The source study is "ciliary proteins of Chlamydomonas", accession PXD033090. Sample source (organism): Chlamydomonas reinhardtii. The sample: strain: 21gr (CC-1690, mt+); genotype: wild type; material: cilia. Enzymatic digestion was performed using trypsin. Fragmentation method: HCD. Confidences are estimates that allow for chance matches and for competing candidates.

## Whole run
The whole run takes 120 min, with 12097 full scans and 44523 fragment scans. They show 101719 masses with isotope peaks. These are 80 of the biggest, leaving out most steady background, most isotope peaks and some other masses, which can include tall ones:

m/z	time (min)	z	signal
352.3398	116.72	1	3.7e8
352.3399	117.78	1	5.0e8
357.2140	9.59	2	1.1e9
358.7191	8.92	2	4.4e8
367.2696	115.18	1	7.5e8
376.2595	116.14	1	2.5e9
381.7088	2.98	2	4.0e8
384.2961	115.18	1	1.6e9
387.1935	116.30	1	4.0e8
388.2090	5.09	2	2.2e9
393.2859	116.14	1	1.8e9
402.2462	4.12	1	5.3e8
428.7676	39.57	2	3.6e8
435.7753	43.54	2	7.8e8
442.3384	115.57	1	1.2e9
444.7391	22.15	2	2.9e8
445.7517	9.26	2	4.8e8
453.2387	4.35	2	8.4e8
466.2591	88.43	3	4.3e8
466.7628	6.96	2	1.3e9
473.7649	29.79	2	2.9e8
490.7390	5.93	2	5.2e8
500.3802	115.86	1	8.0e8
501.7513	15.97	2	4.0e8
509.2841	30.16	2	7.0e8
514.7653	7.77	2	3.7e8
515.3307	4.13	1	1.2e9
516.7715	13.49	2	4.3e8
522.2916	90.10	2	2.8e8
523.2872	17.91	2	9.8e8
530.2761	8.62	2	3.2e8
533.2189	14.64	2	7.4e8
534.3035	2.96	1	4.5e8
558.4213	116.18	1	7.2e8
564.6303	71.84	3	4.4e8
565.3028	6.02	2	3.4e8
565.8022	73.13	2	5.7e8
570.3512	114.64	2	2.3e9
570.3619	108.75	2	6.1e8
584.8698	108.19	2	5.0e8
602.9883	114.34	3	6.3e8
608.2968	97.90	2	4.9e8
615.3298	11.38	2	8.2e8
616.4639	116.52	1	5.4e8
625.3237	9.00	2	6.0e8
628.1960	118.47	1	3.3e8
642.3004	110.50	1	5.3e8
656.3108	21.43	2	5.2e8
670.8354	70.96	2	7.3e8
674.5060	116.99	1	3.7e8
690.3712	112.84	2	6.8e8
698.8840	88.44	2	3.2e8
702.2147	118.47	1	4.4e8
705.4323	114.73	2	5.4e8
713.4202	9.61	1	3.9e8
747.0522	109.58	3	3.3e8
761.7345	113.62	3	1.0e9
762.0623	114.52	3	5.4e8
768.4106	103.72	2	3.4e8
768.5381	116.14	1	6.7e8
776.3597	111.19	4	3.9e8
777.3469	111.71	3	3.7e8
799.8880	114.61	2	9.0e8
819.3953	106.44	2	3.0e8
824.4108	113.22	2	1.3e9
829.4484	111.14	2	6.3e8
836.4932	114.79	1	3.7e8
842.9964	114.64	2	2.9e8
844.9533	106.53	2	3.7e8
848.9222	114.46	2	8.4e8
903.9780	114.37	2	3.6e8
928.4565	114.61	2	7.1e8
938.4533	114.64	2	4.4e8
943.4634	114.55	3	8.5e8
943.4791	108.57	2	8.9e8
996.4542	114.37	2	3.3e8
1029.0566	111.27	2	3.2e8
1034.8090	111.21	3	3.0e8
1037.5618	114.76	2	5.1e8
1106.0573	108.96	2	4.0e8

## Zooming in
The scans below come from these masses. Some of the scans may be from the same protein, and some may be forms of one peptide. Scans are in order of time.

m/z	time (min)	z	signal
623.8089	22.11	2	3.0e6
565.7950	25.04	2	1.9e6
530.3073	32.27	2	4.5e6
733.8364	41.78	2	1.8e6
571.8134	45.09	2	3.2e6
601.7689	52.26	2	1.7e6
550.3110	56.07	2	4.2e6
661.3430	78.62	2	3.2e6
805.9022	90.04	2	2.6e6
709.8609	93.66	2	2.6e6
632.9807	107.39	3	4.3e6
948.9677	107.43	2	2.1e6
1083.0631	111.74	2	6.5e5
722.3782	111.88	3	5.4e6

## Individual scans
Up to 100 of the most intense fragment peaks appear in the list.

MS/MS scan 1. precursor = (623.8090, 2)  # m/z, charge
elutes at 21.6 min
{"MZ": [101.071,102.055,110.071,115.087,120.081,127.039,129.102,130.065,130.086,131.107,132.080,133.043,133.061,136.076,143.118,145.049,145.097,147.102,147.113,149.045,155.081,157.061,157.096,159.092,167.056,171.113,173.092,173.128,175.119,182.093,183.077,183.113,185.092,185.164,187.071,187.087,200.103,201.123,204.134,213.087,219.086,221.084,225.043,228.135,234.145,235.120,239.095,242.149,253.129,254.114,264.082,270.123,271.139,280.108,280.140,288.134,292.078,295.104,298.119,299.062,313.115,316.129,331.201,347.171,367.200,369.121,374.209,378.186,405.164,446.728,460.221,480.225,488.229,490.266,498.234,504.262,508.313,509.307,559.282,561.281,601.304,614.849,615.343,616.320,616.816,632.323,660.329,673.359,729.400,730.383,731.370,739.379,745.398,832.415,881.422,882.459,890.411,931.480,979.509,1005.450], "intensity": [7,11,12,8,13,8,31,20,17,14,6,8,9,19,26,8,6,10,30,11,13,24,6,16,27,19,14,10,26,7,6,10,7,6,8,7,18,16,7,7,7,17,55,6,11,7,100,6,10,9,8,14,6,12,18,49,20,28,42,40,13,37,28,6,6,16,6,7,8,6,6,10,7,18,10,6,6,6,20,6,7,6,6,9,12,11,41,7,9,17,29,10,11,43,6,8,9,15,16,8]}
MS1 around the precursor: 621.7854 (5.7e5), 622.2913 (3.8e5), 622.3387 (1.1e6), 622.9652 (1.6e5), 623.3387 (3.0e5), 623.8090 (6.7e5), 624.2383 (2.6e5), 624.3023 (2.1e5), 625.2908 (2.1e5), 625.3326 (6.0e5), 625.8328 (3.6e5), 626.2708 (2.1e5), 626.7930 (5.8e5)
Sequence: EWVTATGGNPSK
Posterior probability: 0.99
Close rivals: n/a
From: AAA+ ATPase domain-containing protein (CHLRE_14g627576v5, A0A2K3CYE9)
What each peak is: 102.06 -> a1 | 129.10 -> y1-H2O | 130.09 -> y1-NH3 | 147.11 -> y1 | 159.09 -> immonium W | 234.15 -> y2 | 271.14 -> y6-H2O 2+ | 280.14 -> y6 2+ | 288.13 -> a2 | 298.12 -> b2-H2O | 316.13 -> b2 | 331.20 -> y3 | 498.23 -> b4-H2O | 559.28 -> y6 | 660.33 -> y7 | 731.37 -> y8 | 832.42 -> y9 | 931.48 -> y10

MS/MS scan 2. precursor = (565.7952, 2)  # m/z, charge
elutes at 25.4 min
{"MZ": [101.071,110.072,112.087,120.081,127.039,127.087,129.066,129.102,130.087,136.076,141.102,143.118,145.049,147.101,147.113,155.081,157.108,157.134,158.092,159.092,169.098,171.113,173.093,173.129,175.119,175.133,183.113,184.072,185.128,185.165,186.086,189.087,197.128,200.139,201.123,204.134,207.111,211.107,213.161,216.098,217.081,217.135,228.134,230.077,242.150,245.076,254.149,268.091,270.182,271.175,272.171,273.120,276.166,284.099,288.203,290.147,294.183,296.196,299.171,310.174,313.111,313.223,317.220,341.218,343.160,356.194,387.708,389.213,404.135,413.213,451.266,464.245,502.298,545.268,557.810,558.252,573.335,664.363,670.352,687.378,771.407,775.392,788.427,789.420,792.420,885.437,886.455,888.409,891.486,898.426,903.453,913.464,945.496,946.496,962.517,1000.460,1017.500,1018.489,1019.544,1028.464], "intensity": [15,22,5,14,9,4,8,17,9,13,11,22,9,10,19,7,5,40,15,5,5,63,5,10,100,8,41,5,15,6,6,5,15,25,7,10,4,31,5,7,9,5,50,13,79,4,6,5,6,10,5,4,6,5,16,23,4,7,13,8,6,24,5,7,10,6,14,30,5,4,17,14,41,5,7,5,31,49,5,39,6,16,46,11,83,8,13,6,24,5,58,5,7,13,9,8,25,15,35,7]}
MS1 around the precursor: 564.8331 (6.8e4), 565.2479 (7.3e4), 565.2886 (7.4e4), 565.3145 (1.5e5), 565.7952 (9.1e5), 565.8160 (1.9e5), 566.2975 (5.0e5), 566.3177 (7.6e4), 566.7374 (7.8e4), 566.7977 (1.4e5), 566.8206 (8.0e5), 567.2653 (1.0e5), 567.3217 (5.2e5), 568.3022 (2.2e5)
Sequence: LNDTNALVDR
Posterior probability: 0.99
Close rivals: n/a
From: AAA+ ATPase domain-containing protein (CHLRE_14g627576v5, A0A2K3CYE9)
What each peak is: 112.09 -> immonium R-NH3 | 157.11 -> y1-H2O | 158.09 -> y1-NH3 | 175.12 -> y1 | 200.14 -> a2 | 211.11 -> b2-NH3 | 228.13 -> b2 | 273.12 -> y2-NH3 | 290.15 -> y2 | 299.17 -> NAL internal | 343.16 -> b3 | 389.21 -> y3 | 502.30 -> y4 | 558.25 -> b5 | 573.34 -> y5 | 670.35 -> y6-NH3 | 687.38 -> y6 | 771.41 -> y7-NH3 | 788.43 -> y7 | 885.44 -> y8-H2O | 903.45 -> y8 | 1000.46 -> y9-NH3 | 1017.50 -> y9

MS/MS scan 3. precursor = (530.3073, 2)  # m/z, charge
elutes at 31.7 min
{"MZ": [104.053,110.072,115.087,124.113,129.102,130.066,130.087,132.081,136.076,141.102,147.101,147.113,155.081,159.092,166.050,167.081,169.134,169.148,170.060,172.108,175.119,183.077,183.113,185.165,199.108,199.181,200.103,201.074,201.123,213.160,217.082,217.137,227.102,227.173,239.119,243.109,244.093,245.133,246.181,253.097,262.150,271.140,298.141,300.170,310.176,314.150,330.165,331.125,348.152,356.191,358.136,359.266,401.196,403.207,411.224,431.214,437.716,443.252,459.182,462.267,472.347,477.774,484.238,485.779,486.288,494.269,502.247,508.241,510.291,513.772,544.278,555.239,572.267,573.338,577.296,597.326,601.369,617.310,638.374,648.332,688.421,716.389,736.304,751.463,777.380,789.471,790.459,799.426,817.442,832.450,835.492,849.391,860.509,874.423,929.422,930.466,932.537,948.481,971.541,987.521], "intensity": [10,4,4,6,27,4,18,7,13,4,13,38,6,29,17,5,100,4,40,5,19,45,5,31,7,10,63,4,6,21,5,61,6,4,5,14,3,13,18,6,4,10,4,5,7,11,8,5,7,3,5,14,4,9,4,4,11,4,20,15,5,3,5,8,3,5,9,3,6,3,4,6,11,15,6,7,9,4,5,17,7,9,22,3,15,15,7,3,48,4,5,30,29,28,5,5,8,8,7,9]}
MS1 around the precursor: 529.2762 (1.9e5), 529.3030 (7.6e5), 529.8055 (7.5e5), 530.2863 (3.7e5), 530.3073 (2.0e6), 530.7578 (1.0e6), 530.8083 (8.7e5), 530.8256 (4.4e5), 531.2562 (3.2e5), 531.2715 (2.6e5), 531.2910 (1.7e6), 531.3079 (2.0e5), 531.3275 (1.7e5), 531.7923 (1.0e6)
Sequence: AQATSELLVK
Posterior probability: 0.99
Close rivals: n/a
From: AAA+ ATPase domain-containing protein (CHLRE_14g627576v5, A0A2K3CYE9)
What each peak is: 129.10 -> y1-H2O | 130.09 -> y1-NH3 | 147.11 -> y1 | 172.11 -> a2 | 183.08 -> b2-NH3 | 200.10 -> b2 | 246.18 -> y2 | 271.14 -> b3 | 330.17 -> SEL internal | 359.27 -> y3 | 431.21 -> TSEL internal | 443.25 -> SELL internal | 472.35 -> y4 | 485.78 -> y9-H2O 2+ | 688.42 -> y6 | 789.47 -> y7 | 860.51 -> y8 | 971.54 -> y9-NH3

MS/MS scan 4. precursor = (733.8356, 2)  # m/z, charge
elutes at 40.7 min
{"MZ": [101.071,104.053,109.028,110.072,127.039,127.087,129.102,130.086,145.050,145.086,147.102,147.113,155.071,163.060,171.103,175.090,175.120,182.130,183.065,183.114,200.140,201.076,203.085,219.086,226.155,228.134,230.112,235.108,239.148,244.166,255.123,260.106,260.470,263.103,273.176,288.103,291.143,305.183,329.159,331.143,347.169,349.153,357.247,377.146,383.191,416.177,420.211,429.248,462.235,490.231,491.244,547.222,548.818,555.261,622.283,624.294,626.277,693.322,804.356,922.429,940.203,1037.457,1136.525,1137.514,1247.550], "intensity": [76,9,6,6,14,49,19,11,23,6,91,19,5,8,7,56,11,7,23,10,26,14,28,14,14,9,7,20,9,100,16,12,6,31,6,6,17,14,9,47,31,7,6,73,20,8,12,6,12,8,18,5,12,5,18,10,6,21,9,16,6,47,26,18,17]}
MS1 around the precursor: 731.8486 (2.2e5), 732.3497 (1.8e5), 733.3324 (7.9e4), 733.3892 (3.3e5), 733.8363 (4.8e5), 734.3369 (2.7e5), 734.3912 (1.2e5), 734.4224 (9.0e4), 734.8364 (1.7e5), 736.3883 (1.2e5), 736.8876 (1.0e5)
Sequence: AMQVDTQAMADSAK
Posterior probability: 0.99
Close rivals: n/a
From: AAA+ ATPase domain-containing protein (CHLRE_14g627576v5, A0A2K3CYE9)
What each peak is: 101.07 -> immonium Q | 104.05 -> immonium M | 129.10 -> y1-H2O | 130.09 -> y1-NH3 | 147.11 -> y1 | 175.09 -> a2 | 200.14 -> y2-H2O | 203.09 -> b2 | 305.18 -> y3 | 331.14 -> b3 | 347.17 -> y7 2+ | 416.18 -> DTQA internal | 420.21 -> y4 | 491.24 -> y5 | 622.28 -> y6 | 693.32 -> y7 | 804.36 -> y8-NH3 | 922.43 -> y9 | 1037.46 -> y10 | 1136.53 -> y11 | 1247.55 -> y12-NH3

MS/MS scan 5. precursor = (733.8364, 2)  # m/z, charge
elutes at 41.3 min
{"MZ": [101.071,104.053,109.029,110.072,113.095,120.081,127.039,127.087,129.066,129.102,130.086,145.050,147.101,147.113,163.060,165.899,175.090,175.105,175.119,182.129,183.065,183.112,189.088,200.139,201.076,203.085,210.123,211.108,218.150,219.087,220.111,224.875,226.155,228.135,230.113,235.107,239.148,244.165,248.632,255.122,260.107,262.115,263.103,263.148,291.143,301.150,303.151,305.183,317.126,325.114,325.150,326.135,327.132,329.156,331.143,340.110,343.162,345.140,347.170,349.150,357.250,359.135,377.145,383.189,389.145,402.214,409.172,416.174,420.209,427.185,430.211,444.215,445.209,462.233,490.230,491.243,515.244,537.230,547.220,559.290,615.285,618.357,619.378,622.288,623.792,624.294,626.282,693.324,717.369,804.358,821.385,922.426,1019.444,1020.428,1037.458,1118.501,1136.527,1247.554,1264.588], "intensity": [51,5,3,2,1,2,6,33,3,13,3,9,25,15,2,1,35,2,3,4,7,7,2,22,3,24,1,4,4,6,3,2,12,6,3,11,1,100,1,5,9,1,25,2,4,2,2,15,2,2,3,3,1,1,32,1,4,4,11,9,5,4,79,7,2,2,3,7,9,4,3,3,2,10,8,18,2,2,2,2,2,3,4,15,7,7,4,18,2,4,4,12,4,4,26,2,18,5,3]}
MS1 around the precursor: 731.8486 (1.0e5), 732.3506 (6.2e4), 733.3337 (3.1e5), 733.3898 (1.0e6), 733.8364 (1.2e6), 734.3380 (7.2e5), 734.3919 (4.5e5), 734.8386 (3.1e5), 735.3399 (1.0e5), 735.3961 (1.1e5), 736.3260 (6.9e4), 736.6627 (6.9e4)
Same precursor as scan 4. Recurring here: scan 4's y4, y5, y6, y7, y7 2+, y9, y10 and y11.
Sequence: AMQVDTQAMADSAK
Posterior probability: 0.99
Close rivals: n/a
From: AAA+ ATPase domain-containing protein (CHLRE_14g627576v5, A0A2K3CYE9)
What each peak is: 101.07 -> immonium Q | 104.05 -> immonium M | 129.10 -> y1-H2O | 130.09 -> y1-NH3 | 147.11 -> y1 | 175.09 -> a2 | 200.14 -> y2-H2O | 203.09 -> b2 | 218.15 -> y2 | 301.15 -> TQA internal | 303.15 -> a3 | 305.18 -> y3 | 327.13 -> DTQ-H2O internal | 331.14 -> b3 | 343.16 -> QVD internal | 345.14 -> DTQ internal | 347.17 -> y7 2+ | 402.21 -> a4 | 420.21 -> y4 | 430.21 -> b4 | 491.24 -> y5 | 622.29 -> y6 | 623.79 -> y12-H2O 2+ | 624.29 -> y12-H2O 2+ 13C | 693.32 -> y7 | 804.36 -> y8-NH3 | 821.39 -> y8 | 922.43 -> y9 | 1019.44 -> y10-H2O | 1020.43 -> y10-NH3 | 1037.46 -> y10 | 1136.53 -> y11 | 1247.55 -> y12-NH3 | 1264.59 -> y12

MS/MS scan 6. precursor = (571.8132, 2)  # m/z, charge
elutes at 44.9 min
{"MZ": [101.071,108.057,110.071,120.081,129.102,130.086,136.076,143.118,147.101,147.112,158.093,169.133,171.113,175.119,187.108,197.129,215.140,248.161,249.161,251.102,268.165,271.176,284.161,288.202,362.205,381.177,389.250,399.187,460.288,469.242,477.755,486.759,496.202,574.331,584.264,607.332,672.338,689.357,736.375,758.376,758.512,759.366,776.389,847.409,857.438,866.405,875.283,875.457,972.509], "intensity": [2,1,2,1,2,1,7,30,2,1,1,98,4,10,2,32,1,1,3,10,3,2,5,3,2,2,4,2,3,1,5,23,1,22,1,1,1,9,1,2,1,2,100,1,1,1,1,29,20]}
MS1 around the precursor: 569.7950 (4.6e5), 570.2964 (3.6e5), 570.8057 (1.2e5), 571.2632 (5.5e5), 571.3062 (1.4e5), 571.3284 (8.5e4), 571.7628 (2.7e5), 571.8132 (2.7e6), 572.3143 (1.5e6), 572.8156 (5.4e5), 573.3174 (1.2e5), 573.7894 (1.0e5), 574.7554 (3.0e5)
Sequence: GIPVSDNATLR
Posterior probability: 0.99
Close rivals: n/a
From: AAA+ ATPase domain-containing protein (CHLRE_14g627576v5, A0A2K3CYE9)
What each peak is: 143.12 -> a2 | 158.09 -> y1-NH3 | 169.13 -> PV-CO internal | 171.11 -> b2 | 175.12 -> y1 | 187.11 -> VS internal | 197.13 -> PV internal | 215.14 -> TL internal | 268.17 -> b3 | 271.18 -> y2-NH3 | 284.16 -> PVS internal | 288.20 -> y2 | 389.25 -> y3 | 399.19 -> PVSD internal | 460.29 -> y4 | 477.76 -> y9-H2O 2+ | 486.76 -> y9 2+ | 574.33 -> y5 | 584.26 -> PVSDNA internal | 689.36 -> y6 | 758.38 -> y7-H2O | 759.37 -> y7-NH3 | 776.39 -> y7 | 875.46 -> y8 | 972.51 -> y9

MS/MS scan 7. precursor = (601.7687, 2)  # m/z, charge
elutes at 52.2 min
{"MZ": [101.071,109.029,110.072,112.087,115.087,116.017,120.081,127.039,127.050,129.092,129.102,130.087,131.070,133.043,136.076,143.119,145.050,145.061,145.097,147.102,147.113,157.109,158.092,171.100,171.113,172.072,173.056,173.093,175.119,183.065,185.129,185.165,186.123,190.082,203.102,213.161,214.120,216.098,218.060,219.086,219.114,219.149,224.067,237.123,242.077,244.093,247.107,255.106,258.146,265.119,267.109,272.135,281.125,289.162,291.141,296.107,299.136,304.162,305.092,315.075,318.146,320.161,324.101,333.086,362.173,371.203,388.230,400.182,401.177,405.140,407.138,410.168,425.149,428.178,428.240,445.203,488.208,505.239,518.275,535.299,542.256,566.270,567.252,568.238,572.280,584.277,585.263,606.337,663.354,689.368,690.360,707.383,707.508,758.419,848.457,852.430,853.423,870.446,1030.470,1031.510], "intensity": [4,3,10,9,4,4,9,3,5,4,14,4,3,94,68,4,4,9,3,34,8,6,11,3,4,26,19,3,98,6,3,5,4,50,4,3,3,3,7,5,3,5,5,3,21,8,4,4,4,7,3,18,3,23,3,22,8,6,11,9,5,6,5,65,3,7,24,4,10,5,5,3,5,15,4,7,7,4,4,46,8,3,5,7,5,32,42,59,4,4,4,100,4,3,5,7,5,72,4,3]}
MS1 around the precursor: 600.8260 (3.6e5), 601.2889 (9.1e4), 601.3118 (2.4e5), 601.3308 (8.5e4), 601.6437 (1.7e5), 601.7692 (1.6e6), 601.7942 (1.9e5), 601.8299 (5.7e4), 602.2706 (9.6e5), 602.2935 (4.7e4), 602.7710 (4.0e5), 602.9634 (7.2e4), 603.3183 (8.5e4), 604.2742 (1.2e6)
Sequence: DGC(cam)YTAFVNR
Posterior probability: 0.99
Close rivals: n/a
From: AAA+ ATPase domain-containing protein (CHLRE_14g627576v5, A0A2K3CYE9)
What each peak is: 112.09 -> immonium R-NH3 | 120.08 -> immonium F | 133.04 -> immonium C(cam) | 136.08 -> immonium Y | 145.06 -> a2 | 145.10 -> TA-CO internal | 157.11 -> y1-H2O | 158.09 -> y1-NH3 | 173.06 -> b2 | 173.09 -> TA internal | 175.12 -> y1 | 186.12 -> VN-CO internal | 214.12 -> VN internal | 218.06 -> GC(cam) internal | 219.11 -> AF internal | 237.12 -> YT-CO internal | 247.11 -> YT-H2O internal | 265.12 -> YT internal | 272.14 -> y2-NH3 | 289.16 -> y2 | 296.11 -> C(cam)Y-CO internal | 305.09 -> a3 | 315.08 -> b3-H2O | 320.16 -> TAF internal | 324.10 -> C(cam)Y internal | 333.09 -> b3 | 371.20 -> y3-NH3 | 388.23 -> y3 | 407.14 -> C(cam)YT-H2O internal | 425.15 -> C(cam)YT internal | 518.28 -> y4-NH3 | 535.30 -> y4 | 606.34 -> y5 | 689.37 -> y6-H2O | 690.36 -> y6-NH3 | 707.38 -> y6 | 852.43 -> y7-H2O | 853.42 -> y7-NH3 | 870.45 -> y7 | 1030.47 -> y8

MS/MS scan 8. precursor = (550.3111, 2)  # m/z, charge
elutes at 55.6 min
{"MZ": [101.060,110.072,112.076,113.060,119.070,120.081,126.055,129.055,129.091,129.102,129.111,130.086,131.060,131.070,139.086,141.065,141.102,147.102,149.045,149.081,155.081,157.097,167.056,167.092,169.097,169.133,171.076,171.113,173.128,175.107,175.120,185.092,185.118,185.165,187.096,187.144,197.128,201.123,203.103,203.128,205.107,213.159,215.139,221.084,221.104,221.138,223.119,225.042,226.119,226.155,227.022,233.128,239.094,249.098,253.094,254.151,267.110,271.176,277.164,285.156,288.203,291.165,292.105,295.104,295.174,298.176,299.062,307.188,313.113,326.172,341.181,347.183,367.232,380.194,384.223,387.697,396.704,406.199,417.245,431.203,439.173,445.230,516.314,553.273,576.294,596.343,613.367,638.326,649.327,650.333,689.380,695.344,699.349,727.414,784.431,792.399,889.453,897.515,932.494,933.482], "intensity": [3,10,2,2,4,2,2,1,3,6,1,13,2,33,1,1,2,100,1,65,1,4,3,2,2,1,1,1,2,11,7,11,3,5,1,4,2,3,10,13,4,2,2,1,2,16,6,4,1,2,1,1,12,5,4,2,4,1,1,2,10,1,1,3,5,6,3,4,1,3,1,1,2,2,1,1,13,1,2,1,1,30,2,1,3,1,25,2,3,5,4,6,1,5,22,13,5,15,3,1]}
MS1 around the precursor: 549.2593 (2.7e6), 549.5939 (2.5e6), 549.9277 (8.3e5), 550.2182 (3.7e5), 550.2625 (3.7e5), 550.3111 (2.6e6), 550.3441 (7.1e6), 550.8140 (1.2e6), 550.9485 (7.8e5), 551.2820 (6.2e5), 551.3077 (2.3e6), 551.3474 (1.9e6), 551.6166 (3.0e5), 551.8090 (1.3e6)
Sequence: TTLGNPVEIR
Posterior probability: 0.99
Close rivals: n/a
From: AAA+ ATPase domain-containing protein (CHLRE_14g627576v5, A0A2K3CYE9)
What each peak is: 175.11 -> a2 | 175.12 -> y1 | 185.09 -> b2-H2O | 203.10 -> b2 | 271.18 -> y2-NH3 | 285.16 -> LGN internal | 288.20 -> y2 | 298.18 -> b3-H2O | 307.19 -> y5 2+ | 326.17 -> PVE internal | 417.25 -> y3 | 516.31 -> y4 | 596.34 -> y5-NH3 | 613.37 -> y5 | 727.41 -> y6 | 784.43 -> y7 | 897.52 -> y8

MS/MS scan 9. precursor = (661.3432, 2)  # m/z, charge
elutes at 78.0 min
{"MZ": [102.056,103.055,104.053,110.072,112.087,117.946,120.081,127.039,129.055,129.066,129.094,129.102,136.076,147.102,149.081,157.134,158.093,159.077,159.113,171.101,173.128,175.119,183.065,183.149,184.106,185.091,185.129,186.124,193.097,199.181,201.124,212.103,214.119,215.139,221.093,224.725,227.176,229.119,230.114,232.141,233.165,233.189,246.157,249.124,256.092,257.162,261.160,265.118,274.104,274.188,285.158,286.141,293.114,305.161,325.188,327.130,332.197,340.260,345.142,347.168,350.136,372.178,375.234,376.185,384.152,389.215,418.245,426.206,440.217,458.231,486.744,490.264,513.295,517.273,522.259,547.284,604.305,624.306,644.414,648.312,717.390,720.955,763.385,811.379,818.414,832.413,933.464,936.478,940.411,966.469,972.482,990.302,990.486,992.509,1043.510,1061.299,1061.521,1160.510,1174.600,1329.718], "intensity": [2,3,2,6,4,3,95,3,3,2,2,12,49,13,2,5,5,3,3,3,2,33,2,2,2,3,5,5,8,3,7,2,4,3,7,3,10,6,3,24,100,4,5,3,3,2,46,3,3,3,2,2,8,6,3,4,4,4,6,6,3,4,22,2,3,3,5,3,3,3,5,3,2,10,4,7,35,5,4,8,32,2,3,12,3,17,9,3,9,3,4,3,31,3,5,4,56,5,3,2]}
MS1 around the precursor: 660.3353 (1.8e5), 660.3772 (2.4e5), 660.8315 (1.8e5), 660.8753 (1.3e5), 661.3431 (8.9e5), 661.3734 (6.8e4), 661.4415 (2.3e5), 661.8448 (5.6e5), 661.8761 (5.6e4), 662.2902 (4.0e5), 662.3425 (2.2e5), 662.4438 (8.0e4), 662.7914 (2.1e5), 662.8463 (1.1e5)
Sequence: FLAGTDLGGDTVR
Posterior probability: 0.99
Close rivals: n/a
From: AAA+ ATPase domain-containing protein (CHLRE_14g627576v5, A0A2K3CYE9)
What each peak is: 112.09 -> immonium R-NH3 | 120.08 -> immonium F | 129.07 -> AG internal | 157.13 -> LA-CO internal | 158.09 -> y1-NH3 | 159.08 -> GT internal | 173.13 -> TV-CO internal | 175.12 -> y1 | 185.13 -> LA internal | 201.12 -> TV internal | 212.10 -> AGT-H2O internal | 229.12 -> DL internal | 230.11 -> AGT internal | 233.17 -> a2 | 256.09 -> GTD-H2O internal | 257.16 -> y2-NH3 | 261.16 -> b2 | 274.10 -> GTD internal | 274.19 -> y2 | 286.14 -> DLG internal | 332.20 -> b3 | 345.14 -> AGTD internal | 375.23 -> y3 | 389.22 -> b4 | 458.23 -> y9-H2O 2+ | 486.74 -> y10-H2O 2+ | 490.26 -> b5 | 522.26 -> y11-H2O 2+ | 547.28 -> y5 | 604.31 -> y6 | 717.39 -> y7 | 832.41 -> b9 | 933.46 -> y9 | 972.48 -> y10-H2O | 990.49 -> y10 | 1043.51 -> y11-H2O | 1061.52 -> y11 | 1174.60 -> y12

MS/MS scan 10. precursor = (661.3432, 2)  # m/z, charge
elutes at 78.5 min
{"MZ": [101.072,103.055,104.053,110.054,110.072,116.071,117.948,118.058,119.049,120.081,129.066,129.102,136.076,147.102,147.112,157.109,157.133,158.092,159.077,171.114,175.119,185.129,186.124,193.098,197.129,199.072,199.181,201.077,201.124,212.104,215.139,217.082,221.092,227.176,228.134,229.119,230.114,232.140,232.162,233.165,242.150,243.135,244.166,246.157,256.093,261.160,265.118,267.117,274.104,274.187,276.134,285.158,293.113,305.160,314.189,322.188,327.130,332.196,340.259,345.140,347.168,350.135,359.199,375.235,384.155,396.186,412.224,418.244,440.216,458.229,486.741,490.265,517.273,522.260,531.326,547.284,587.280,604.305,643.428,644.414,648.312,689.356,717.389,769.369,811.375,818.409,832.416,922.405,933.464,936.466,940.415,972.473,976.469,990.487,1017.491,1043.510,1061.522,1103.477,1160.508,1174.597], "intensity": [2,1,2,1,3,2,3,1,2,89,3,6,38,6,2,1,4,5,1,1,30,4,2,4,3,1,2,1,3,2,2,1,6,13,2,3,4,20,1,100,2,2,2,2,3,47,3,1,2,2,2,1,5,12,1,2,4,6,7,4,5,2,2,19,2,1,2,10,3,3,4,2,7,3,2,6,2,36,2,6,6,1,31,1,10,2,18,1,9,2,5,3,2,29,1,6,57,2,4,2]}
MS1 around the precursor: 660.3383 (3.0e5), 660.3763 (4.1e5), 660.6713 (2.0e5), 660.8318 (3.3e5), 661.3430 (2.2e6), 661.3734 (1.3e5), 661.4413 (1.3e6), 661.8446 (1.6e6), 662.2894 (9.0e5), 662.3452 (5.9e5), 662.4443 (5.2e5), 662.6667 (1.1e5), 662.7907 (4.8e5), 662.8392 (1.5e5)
Same precursor as scan 9. Shared peaks include that scan's y3, y5, y6, y7, y9, y10, y11 and y12.
Sequence: FLAGTDLGGDTVR
Posterior probability: 0.99
Close rivals: n/a
From: AAA+ ATPase domain-containing protein (CHLRE_14g627576v5, A0A2K3CYE9)
What each peak is: 101.07 -> AG-CO internal | 120.08 -> immonium F | 129.07 -> AG internal | 157.11 -> y1-H2O | 157.13 -> LA-CO internal | 158.09 -> y1-NH3 | 159.08 -> GT internal | 171.11 -> LG internal | 175.12 -> y1 | 185.13 -> LA internal | 199.07 -> TD-H2O internal | 201.12 -> TV internal | 212.10 -> AGT-H2O internal | 217.08 -> TD internal | 228.13 -> LGG internal | 229.12 -> DL internal | 230.11 -> AGT internal | 233.17 -> a2 | 242.15 -> LAG internal | 256.09 -> GTD-H2O internal | 261.16 -> b2 | 274.10 -> GTD internal | 274.19 -> y2 | 314.19 -> b3-H2O | 332.20 -> b3 | 345.14 -> AGTD internal | 359.20 -> y7 2+ | 375.24 -> y3 | 458.23 -> y9-H2O 2+ | 486.74 -> y10-H2O 2+ | 490.27 -> b5 | 522.26 -> y11-H2O 2+ | 547.28 -> y5 | 587.28 -> b6-H2O | 604.31 -> y6 | 717.39 -> y7 | 832.42 -> b9 | 933.46 -> y9 | 972.47 -> y10-H2O | 990.49 -> y10 | 1043.51 -> y11-H2O | 1061.52 -> y11 | 1174.60 -> y12

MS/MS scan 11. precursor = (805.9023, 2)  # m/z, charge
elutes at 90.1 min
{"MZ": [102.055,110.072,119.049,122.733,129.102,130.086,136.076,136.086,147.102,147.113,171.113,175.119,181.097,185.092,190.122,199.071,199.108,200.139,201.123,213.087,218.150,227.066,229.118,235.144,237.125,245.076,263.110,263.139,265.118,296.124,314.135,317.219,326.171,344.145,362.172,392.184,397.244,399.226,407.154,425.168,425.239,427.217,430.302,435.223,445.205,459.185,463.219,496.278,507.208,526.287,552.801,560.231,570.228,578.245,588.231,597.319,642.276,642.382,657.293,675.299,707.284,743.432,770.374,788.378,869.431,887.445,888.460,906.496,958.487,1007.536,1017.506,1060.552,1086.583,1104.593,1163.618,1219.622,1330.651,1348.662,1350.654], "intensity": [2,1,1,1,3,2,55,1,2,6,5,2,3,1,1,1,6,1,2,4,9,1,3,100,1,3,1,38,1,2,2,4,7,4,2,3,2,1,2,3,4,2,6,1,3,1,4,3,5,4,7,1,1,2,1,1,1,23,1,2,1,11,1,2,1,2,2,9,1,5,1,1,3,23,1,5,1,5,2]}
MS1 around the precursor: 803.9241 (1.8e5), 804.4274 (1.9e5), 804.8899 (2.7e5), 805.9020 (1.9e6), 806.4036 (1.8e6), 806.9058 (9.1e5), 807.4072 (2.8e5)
Sequence: YVEDPTYTPDLVAK
Posterior probability: 0.99
Close rivals: n/a
From: AAA+ ATPase domain-containing protein (CHLRE_14g627576v5, A0A2K3CYE9)
What each peak is: 102.06 -> immonium E | 129.10 -> y1-H2O | 130.09 -> y1-NH3 | 136.08 -> immonium Y | 147.11 -> y1 | 171.11 -> VA internal | 181.10 -> PT-H2O internal | 185.09 -> DP-CO internal | 199.11 -> PT internal | 200.14 -> y2-H2O | 201.12 -> y2-NH3 | 213.09 -> DP internal | 218.15 -> y2 | 227.07 -> ED-H2O internal | 229.12 -> VE internal | 235.14 -> a2 | 237.13 -> TY-CO internal | 245.08 -> ED internal | 263.14 -> b2 | 265.12 -> TY internal | 296.12 -> DPT-H2O internal | 314.14 -> DPT internal | 317.22 -> y3 | 326.17 -> PDL internal | 344.15 -> VED internal | 362.17 -> PTY internal | 392.18 -> b3 | 399.23 -> DLVA internal | 425.24 -> PDLV internal | 427.22 -> TPDL internal | 430.30 -> y4 | 463.22 -> PTYT internal | 496.28 -> PDLVA internal | 507.21 -> b4 | 552.80 -> y10 2+ | 642.38 -> y6 | 675.30 -> PTYTPD internal | 743.43 -> y7 | 906.50 -> y8 | 1007.54 -> y9 | 1086.58 -> y10-H2O | 1104.59 -> y10 | 1219.62 -> y11 | 1330.65 -> y12-H2O | 1348.66 -> y12

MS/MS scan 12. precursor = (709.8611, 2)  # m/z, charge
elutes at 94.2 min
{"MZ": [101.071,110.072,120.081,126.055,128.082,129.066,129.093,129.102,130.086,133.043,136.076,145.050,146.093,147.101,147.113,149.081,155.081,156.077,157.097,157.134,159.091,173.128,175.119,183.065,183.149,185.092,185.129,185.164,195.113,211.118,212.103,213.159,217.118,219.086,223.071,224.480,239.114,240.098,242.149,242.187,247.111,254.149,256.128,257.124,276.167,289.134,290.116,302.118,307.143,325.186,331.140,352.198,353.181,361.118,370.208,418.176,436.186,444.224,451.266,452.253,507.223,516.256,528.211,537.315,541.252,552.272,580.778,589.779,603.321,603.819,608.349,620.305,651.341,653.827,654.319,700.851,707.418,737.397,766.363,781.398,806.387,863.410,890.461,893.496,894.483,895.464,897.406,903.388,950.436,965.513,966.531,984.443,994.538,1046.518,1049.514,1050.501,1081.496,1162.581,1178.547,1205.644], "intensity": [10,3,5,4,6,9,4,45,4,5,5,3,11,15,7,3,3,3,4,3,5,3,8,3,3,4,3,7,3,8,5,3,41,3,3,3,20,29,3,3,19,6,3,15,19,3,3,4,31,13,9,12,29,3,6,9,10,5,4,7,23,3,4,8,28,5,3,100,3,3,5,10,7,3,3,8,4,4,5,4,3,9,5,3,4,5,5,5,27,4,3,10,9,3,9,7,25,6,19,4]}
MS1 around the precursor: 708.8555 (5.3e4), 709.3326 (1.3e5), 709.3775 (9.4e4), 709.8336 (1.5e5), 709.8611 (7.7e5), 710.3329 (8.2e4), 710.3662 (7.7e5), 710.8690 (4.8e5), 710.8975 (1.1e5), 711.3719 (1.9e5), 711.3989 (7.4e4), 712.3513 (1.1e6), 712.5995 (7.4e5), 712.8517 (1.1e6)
Sequence: QQLVSGWIAEC(cam)K
Posterior probability: 0.99
Close rivals: n/a
From: AAA+ ATPase domain-containing protein (CHLRE_14g627576v5, A0A2K3CYE9)
What each peak is: 101.07 -> a1 | 129.10 -> y1-H2O | 130.09 -> y1-NH3 | 133.04 -> immonium C(cam) | 147.11 -> y1 | 159.09 -> immonium W | 239.11 -> b2-H2O | 240.10 -> b2-NH3 | 257.12 -> b2 | 289.13 -> y2-H2O | 290.12 -> y2-NH3 | 307.14 -> y2 | 331.14 -> SGW internal | 352.20 -> b3-H2O | 353.18 -> b3-NH3 | 361.12 -> AEC(cam) internal | 370.21 -> b3 | 418.18 -> y3-H2O | 436.19 -> y3 | 444.22 -> SGWI internal | 451.27 -> b4-H2O | 452.25 -> b4-NH3 | 507.22 -> y4 | 516.26 -> y9-H2O 2+ | 620.31 -> y5 | 700.85 -> prec-H2O 2+ | 781.40 -> b7-H2O | 806.39 -> y6 | 863.41 -> y7 | 894.48 -> b8-H2O | 895.46 -> b8-NH3 | 950.44 -> y8 | 965.51 -> b9-H2O | 1049.51 -> y9 | 1162.58 -> y10

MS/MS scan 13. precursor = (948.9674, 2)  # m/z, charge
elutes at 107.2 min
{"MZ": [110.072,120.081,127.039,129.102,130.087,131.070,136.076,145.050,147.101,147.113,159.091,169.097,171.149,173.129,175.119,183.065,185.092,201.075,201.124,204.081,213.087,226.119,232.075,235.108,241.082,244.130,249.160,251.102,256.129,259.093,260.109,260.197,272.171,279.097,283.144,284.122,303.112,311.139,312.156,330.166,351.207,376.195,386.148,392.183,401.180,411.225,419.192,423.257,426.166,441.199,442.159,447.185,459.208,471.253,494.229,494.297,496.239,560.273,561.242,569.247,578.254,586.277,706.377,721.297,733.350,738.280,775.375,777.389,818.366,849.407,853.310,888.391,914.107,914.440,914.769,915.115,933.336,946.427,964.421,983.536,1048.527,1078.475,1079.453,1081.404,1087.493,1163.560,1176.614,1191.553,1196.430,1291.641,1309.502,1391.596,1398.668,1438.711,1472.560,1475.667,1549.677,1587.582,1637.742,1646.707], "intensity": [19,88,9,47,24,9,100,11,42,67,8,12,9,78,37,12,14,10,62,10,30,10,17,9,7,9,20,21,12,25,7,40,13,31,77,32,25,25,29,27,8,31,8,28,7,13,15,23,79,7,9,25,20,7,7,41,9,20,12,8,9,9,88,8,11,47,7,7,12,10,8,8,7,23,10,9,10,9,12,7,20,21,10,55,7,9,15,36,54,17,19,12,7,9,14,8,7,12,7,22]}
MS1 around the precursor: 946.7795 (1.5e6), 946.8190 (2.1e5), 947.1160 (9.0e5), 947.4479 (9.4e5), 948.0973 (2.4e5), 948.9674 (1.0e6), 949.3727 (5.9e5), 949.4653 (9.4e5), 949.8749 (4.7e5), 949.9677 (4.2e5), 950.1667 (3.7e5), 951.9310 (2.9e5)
Sequence: SLEEFDKDNIPDAYIK
Posterior probability: 0.99
Close rivals: n/a
From: AAA+ ATPase domain-containing protein (CHLRE_14g627576v5, A0A2K3CYE9)
What each peak is: 120.08 -> immonium F | 129.10 -> y1-H2O | 130.09 -> y1-NH3 | 136.08 -> immonium Y | 147.11 -> y1 | 173.13 -> a2 | 201.12 -> b2 | 260.20 -> y2 | 284.12 -> PDA internal | 312.16 -> b3-H2O | 330.17 -> b3 | 423.26 -> y3 | 441.20 -> b4-H2O | 447.19 -> PDAY internal | 459.21 -> b4 | 471.25 -> KDNI internal | 494.30 -> y4 | 560.27 -> PDAYI internal | 706.38 -> y6 | 721.30 -> b6 | 775.38 -> y13-H2O 2+ | 849.41 -> b7 | 946.43 -> b8-H2O | 964.42 -> b8 | 1048.53 -> y9 | 1078.48 -> b9 | 1163.56 -> a10 | 1176.61 -> y10 | 1191.55 -> b10 | 1291.64 -> y11 | 1438.71 -> y12 | 1637.74 -> b14
Another precursor seems to contribute: FYDYLDMPDC(cam)SDSNR/2 at m/z 949.38, with 175.12 -> y1 | 311.14 -> b2 | 376.20 -> y3 | 426.17 -> b3 | 578.25 -> y5 | 738.28 -> y6 | 853.31 -> y7 | 1081.40 -> y9 | 1196.43 -> y10

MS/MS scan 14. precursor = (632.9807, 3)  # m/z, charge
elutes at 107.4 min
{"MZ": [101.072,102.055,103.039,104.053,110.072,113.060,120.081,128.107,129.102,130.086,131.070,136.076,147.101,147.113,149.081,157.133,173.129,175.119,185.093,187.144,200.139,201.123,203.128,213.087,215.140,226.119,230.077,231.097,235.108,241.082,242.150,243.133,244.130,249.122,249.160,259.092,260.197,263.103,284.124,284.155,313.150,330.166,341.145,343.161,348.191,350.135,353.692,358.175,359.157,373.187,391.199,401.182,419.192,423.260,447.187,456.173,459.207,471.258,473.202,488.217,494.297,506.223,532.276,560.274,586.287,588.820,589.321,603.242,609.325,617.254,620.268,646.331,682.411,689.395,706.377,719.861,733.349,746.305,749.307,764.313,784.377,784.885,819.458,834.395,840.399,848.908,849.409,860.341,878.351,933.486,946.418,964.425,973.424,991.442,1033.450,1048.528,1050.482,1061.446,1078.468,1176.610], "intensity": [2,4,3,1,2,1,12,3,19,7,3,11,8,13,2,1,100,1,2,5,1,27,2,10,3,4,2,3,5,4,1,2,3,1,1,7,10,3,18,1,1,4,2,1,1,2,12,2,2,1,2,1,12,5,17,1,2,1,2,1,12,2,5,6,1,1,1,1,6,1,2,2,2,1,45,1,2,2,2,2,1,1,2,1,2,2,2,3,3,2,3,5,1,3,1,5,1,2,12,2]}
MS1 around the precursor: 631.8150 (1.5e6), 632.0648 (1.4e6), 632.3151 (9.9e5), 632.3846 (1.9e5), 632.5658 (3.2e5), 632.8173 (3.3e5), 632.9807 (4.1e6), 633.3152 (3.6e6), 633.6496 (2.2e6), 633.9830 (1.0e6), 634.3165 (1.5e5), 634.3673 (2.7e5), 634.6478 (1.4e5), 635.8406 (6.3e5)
Same neutral mass as scan 13, at another charge and at about the same time. The peaks in common include scan 13's b8, b9, y1, y2, y3, y4, y6 and y9.
Sequence: SLEEFDKDNIPDAYIK
Posterior probability: 0.99
Close rivals: n/a
From: AAA+ ATPase domain-containing protein (CHLRE_14g627576v5, A0A2K3CYE9)
What each peak is: 102.06 -> immonium E | 120.08 -> immonium F | 129.10 -> y1-H2O | 130.09 -> y1-NH3 | 136.08 -> immonium Y | 147.11 -> y1 | 173.13 -> a2 | 185.09 -> PD-CO internal | 201.12 -> b2 | 213.09 -> PD internal | 215.14 -> LE-CO internal | 230.08 -> DN internal | 231.10 -> EE-CO internal | 235.11 -> AY internal | 241.08 -> EE-H2O internal | 243.13 -> LE internal | 244.13 -> DK internal | 259.09 -> EE internal | 260.20 -> y2 | 263.10 -> FD internal | 284.12 -> PDA internal | 330.17 -> b3 | 343.16 -> DNI internal | 348.19 -> AYI internal | 350.14 -> DAY internal | 353.69 -> y6 2+ | 358.18 -> KDN internal | 359.16 -> DKD internal | 391.20 -> FDK internal | 423.26 -> y3 | 447.19 -> PDAY internal | 459.21 -> b4 | 471.26 -> KDNI internal | 473.20 -> DKDN internal | 494.30 -> y4 | 506.22 -> FDKD internal | 560.27 -> PDAYI internal | 588.82 -> y10 2+ | 589.32 -> y10 2+ 13C | 609.33 -> y5 | 646.33 -> y11 2+ | 706.38 -> y6 | 719.86 -> y12 2+ | 819.46 -> y7 | 840.40 -> y14-NH3 2+ | 848.91 -> y14 2+ | 849.41 -> y14 2+ 13C | 946.42 -> b8-H2O | 964.43 -> b8 | 1048.53 -> y9 | 1061.45 -> b9-NH3 | 1078.47 -> b9

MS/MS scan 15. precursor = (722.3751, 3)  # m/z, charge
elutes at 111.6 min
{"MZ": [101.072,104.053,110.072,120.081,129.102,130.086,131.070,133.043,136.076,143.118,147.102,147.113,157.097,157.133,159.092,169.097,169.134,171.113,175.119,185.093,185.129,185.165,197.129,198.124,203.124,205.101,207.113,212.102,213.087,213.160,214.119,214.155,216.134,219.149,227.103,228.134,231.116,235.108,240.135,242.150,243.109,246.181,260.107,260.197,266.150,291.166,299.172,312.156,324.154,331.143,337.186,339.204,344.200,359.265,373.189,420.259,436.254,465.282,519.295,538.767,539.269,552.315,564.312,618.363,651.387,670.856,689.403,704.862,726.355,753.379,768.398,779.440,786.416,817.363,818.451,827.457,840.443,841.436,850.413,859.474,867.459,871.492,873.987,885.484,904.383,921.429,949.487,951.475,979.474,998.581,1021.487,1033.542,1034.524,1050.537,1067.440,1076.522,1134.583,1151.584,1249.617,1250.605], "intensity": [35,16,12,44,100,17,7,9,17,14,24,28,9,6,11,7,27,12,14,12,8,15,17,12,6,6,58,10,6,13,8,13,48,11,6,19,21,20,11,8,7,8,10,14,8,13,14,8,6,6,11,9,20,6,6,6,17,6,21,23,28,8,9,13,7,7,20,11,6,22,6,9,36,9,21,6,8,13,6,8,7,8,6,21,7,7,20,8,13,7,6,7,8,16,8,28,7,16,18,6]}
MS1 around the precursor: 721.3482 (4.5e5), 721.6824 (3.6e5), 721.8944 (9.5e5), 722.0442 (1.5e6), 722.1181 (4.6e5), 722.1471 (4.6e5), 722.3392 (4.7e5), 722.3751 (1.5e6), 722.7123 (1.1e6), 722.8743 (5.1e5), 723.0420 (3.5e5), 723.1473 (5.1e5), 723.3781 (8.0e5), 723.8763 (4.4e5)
Sequence: SFSKPPAAVQTTMEAVC(cam)VLK at M+1
Posterior probability: 0.70
Close rivals: SFSKPPAAVQ(deam)TTMEAVC(cam)VLK (prob. 0.15)
A deamidated peptide is hard to tell from a heavier isotope of the unmodified one.
From: AAA+ ATPase domain-containing protein (CHLRE_14g627576v5, A0A2K3CYE9)
What each peak is, assuming the first: 101.07 -> immonium Q | 104.05 -> immonium M | 120.08 -> immonium F | 129.10 -> y1-H2O | 130.09 -> y1-NH3 | 133.04 -> immonium C(cam) | 147.11 -> y1 | 207.11 -> a2 | 235.11 -> b2 | 240.14 -> PAA internal | 242.15 -> AAV internal | 260.20 -> y2 | 266.15 -> PPA internal | 299.17 -> AVQ internal | 331.14 -> AVC(cam) internal | 337.19 -> PPAA internal | 339.20 -> PAAV internal | 359.27 -> y3 | 373.19 -> C(cam)VL internal | 436.25 -> PPAAV internal | 519.30 -> y4 | 564.31 -> PPAAVQ internal | 618.36 -> y5 | 689.40 -> y6 | 768.40 -> b8-H2O | 786.42 -> b8 | 818.45 -> y7 | 885.48 -> b9 | 949.49 -> y8 | 1050.54 -> y9 | 1151.58 -> y10

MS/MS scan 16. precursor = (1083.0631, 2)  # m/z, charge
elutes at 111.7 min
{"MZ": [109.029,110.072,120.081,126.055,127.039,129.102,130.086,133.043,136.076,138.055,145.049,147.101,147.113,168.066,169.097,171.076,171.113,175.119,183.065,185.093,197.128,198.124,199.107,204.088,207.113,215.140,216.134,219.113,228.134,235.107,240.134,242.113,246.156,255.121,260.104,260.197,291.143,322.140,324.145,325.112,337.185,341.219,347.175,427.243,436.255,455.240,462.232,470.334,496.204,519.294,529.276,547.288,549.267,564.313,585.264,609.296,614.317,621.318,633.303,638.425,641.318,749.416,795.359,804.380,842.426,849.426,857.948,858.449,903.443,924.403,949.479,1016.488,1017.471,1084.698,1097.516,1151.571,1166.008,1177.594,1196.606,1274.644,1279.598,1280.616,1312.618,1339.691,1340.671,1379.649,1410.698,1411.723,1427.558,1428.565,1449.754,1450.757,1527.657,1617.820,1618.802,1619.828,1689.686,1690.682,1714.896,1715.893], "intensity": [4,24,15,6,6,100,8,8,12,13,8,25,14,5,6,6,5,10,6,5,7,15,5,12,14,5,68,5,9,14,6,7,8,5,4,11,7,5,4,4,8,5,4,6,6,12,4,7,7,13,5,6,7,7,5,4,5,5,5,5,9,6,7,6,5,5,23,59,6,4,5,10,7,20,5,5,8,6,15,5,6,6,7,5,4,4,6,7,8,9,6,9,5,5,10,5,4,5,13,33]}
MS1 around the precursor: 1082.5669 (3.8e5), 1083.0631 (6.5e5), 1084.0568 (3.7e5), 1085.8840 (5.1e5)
Sequence: SFSKPPAAVQTTMEAVC(cam)VLK at M+1
Posterior probability: 0.99
Close rivals: n/a
From: AAA+ ATPase domain-containing protein (CHLRE_14g627576v5, A0A2K3CYE9)
What each peak is: 120.08 -> immonium F | 129.10 -> y1-H2O | 130.09 -> y1-NH3 | 133.04 -> immonium C(cam) | 147.11 -> y1 | 207.11 -> a2 | 235.11 -> b2 | 260.20 -> y2 | 322.14 -> b3 | 519.29 -> y4 | 529.28 -> b5-H2O | 547.29 -> b5 | 849.43 -> y16-NH3 2+ | 857.95 -> y16 2+ | 858.45 -> y16 2+ 13C | 903.44 -> b17 2+ | 949.48 -> y8 | 1151.57 -> y10 | 1449.75 -> y13 | 1450.76 -> y13 13C | 1617.82 -> y15 | 1714.90 -> y16 | 1715.89 -> y16 13C

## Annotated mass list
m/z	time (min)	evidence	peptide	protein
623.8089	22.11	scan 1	EWVTATGGNPSK	AAA+ ATPase domain-containing protein (A0A2K3CYE9)
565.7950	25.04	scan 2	LNDTNALVDR	AAA+ ATPase domain-containing protein (A0A2K3CYE9)
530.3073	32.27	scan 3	AQATSELLVK	AAA+ ATPase domain-containing protein (A0A2K3CYE9)
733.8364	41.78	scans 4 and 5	AMQVDTQAMADSAK	AAA+ ATPase domain-containing protein (A0A2K3CYE9)
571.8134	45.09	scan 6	GIPVSDNATLR	AAA+ ATPase domain-containing protein (A0A2K3CYE9)
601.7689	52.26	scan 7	DGC(cam)YTAFVNR	AAA+ ATPase domain-containing protein (A0A2K3CYE9)
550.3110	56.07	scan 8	TTLGNPVEIR	AAA+ ATPase domain-containing protein (A0A2K3CYE9)
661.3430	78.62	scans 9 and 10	FLAGTDLGGDTVR	AAA+ ATPase domain-containing protein (A0A2K3CYE9)
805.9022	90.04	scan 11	YVEDPTYTPDLVAK	AAA+ ATPase domain-containing protein (A0A2K3CYE9)
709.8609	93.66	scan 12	QQLVSGWIAEC(cam)K	AAA+ ATPase domain-containing protein (A0A2K3CYE9)
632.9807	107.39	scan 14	SLEEFDKDNIPDAYIK	AAA+ ATPase domain-containing protein (A0A2K3CYE9)
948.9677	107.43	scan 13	SLEEFDKDNIPDAYIK	AAA+ ATPase domain-containing protein (A0A2K3CYE9)
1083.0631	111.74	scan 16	SFSKPPAAVQTTMEAVC(cam)VLK at M+1	AAA+ ATPase domain-containing protein (A0A2K3CYE9)
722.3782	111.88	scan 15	SFSKPPAAVQTTMEAVC(cam)VLK at M+1 (uncertain)	AAA+ ATPase domain-containing protein (A0A2K3CYE9)

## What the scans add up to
- Scans 1, 2, 3, 4, 5, 6, 7, 8, 9, 10, 11, 12, 13, 14, 15 and 16: 12 peptides of AAA+ ATPase domain-containing protein (CHLRE_14g627576v5, A0A2K3CYE9). These scans cover residues 2596-2617, 2669-2681, 2749-2758, 2774-2783, 2807-2820, 2850-2869, 2890-2905, 2910-2923, 3065-3076 and 3079-3099 of its 4191 residues.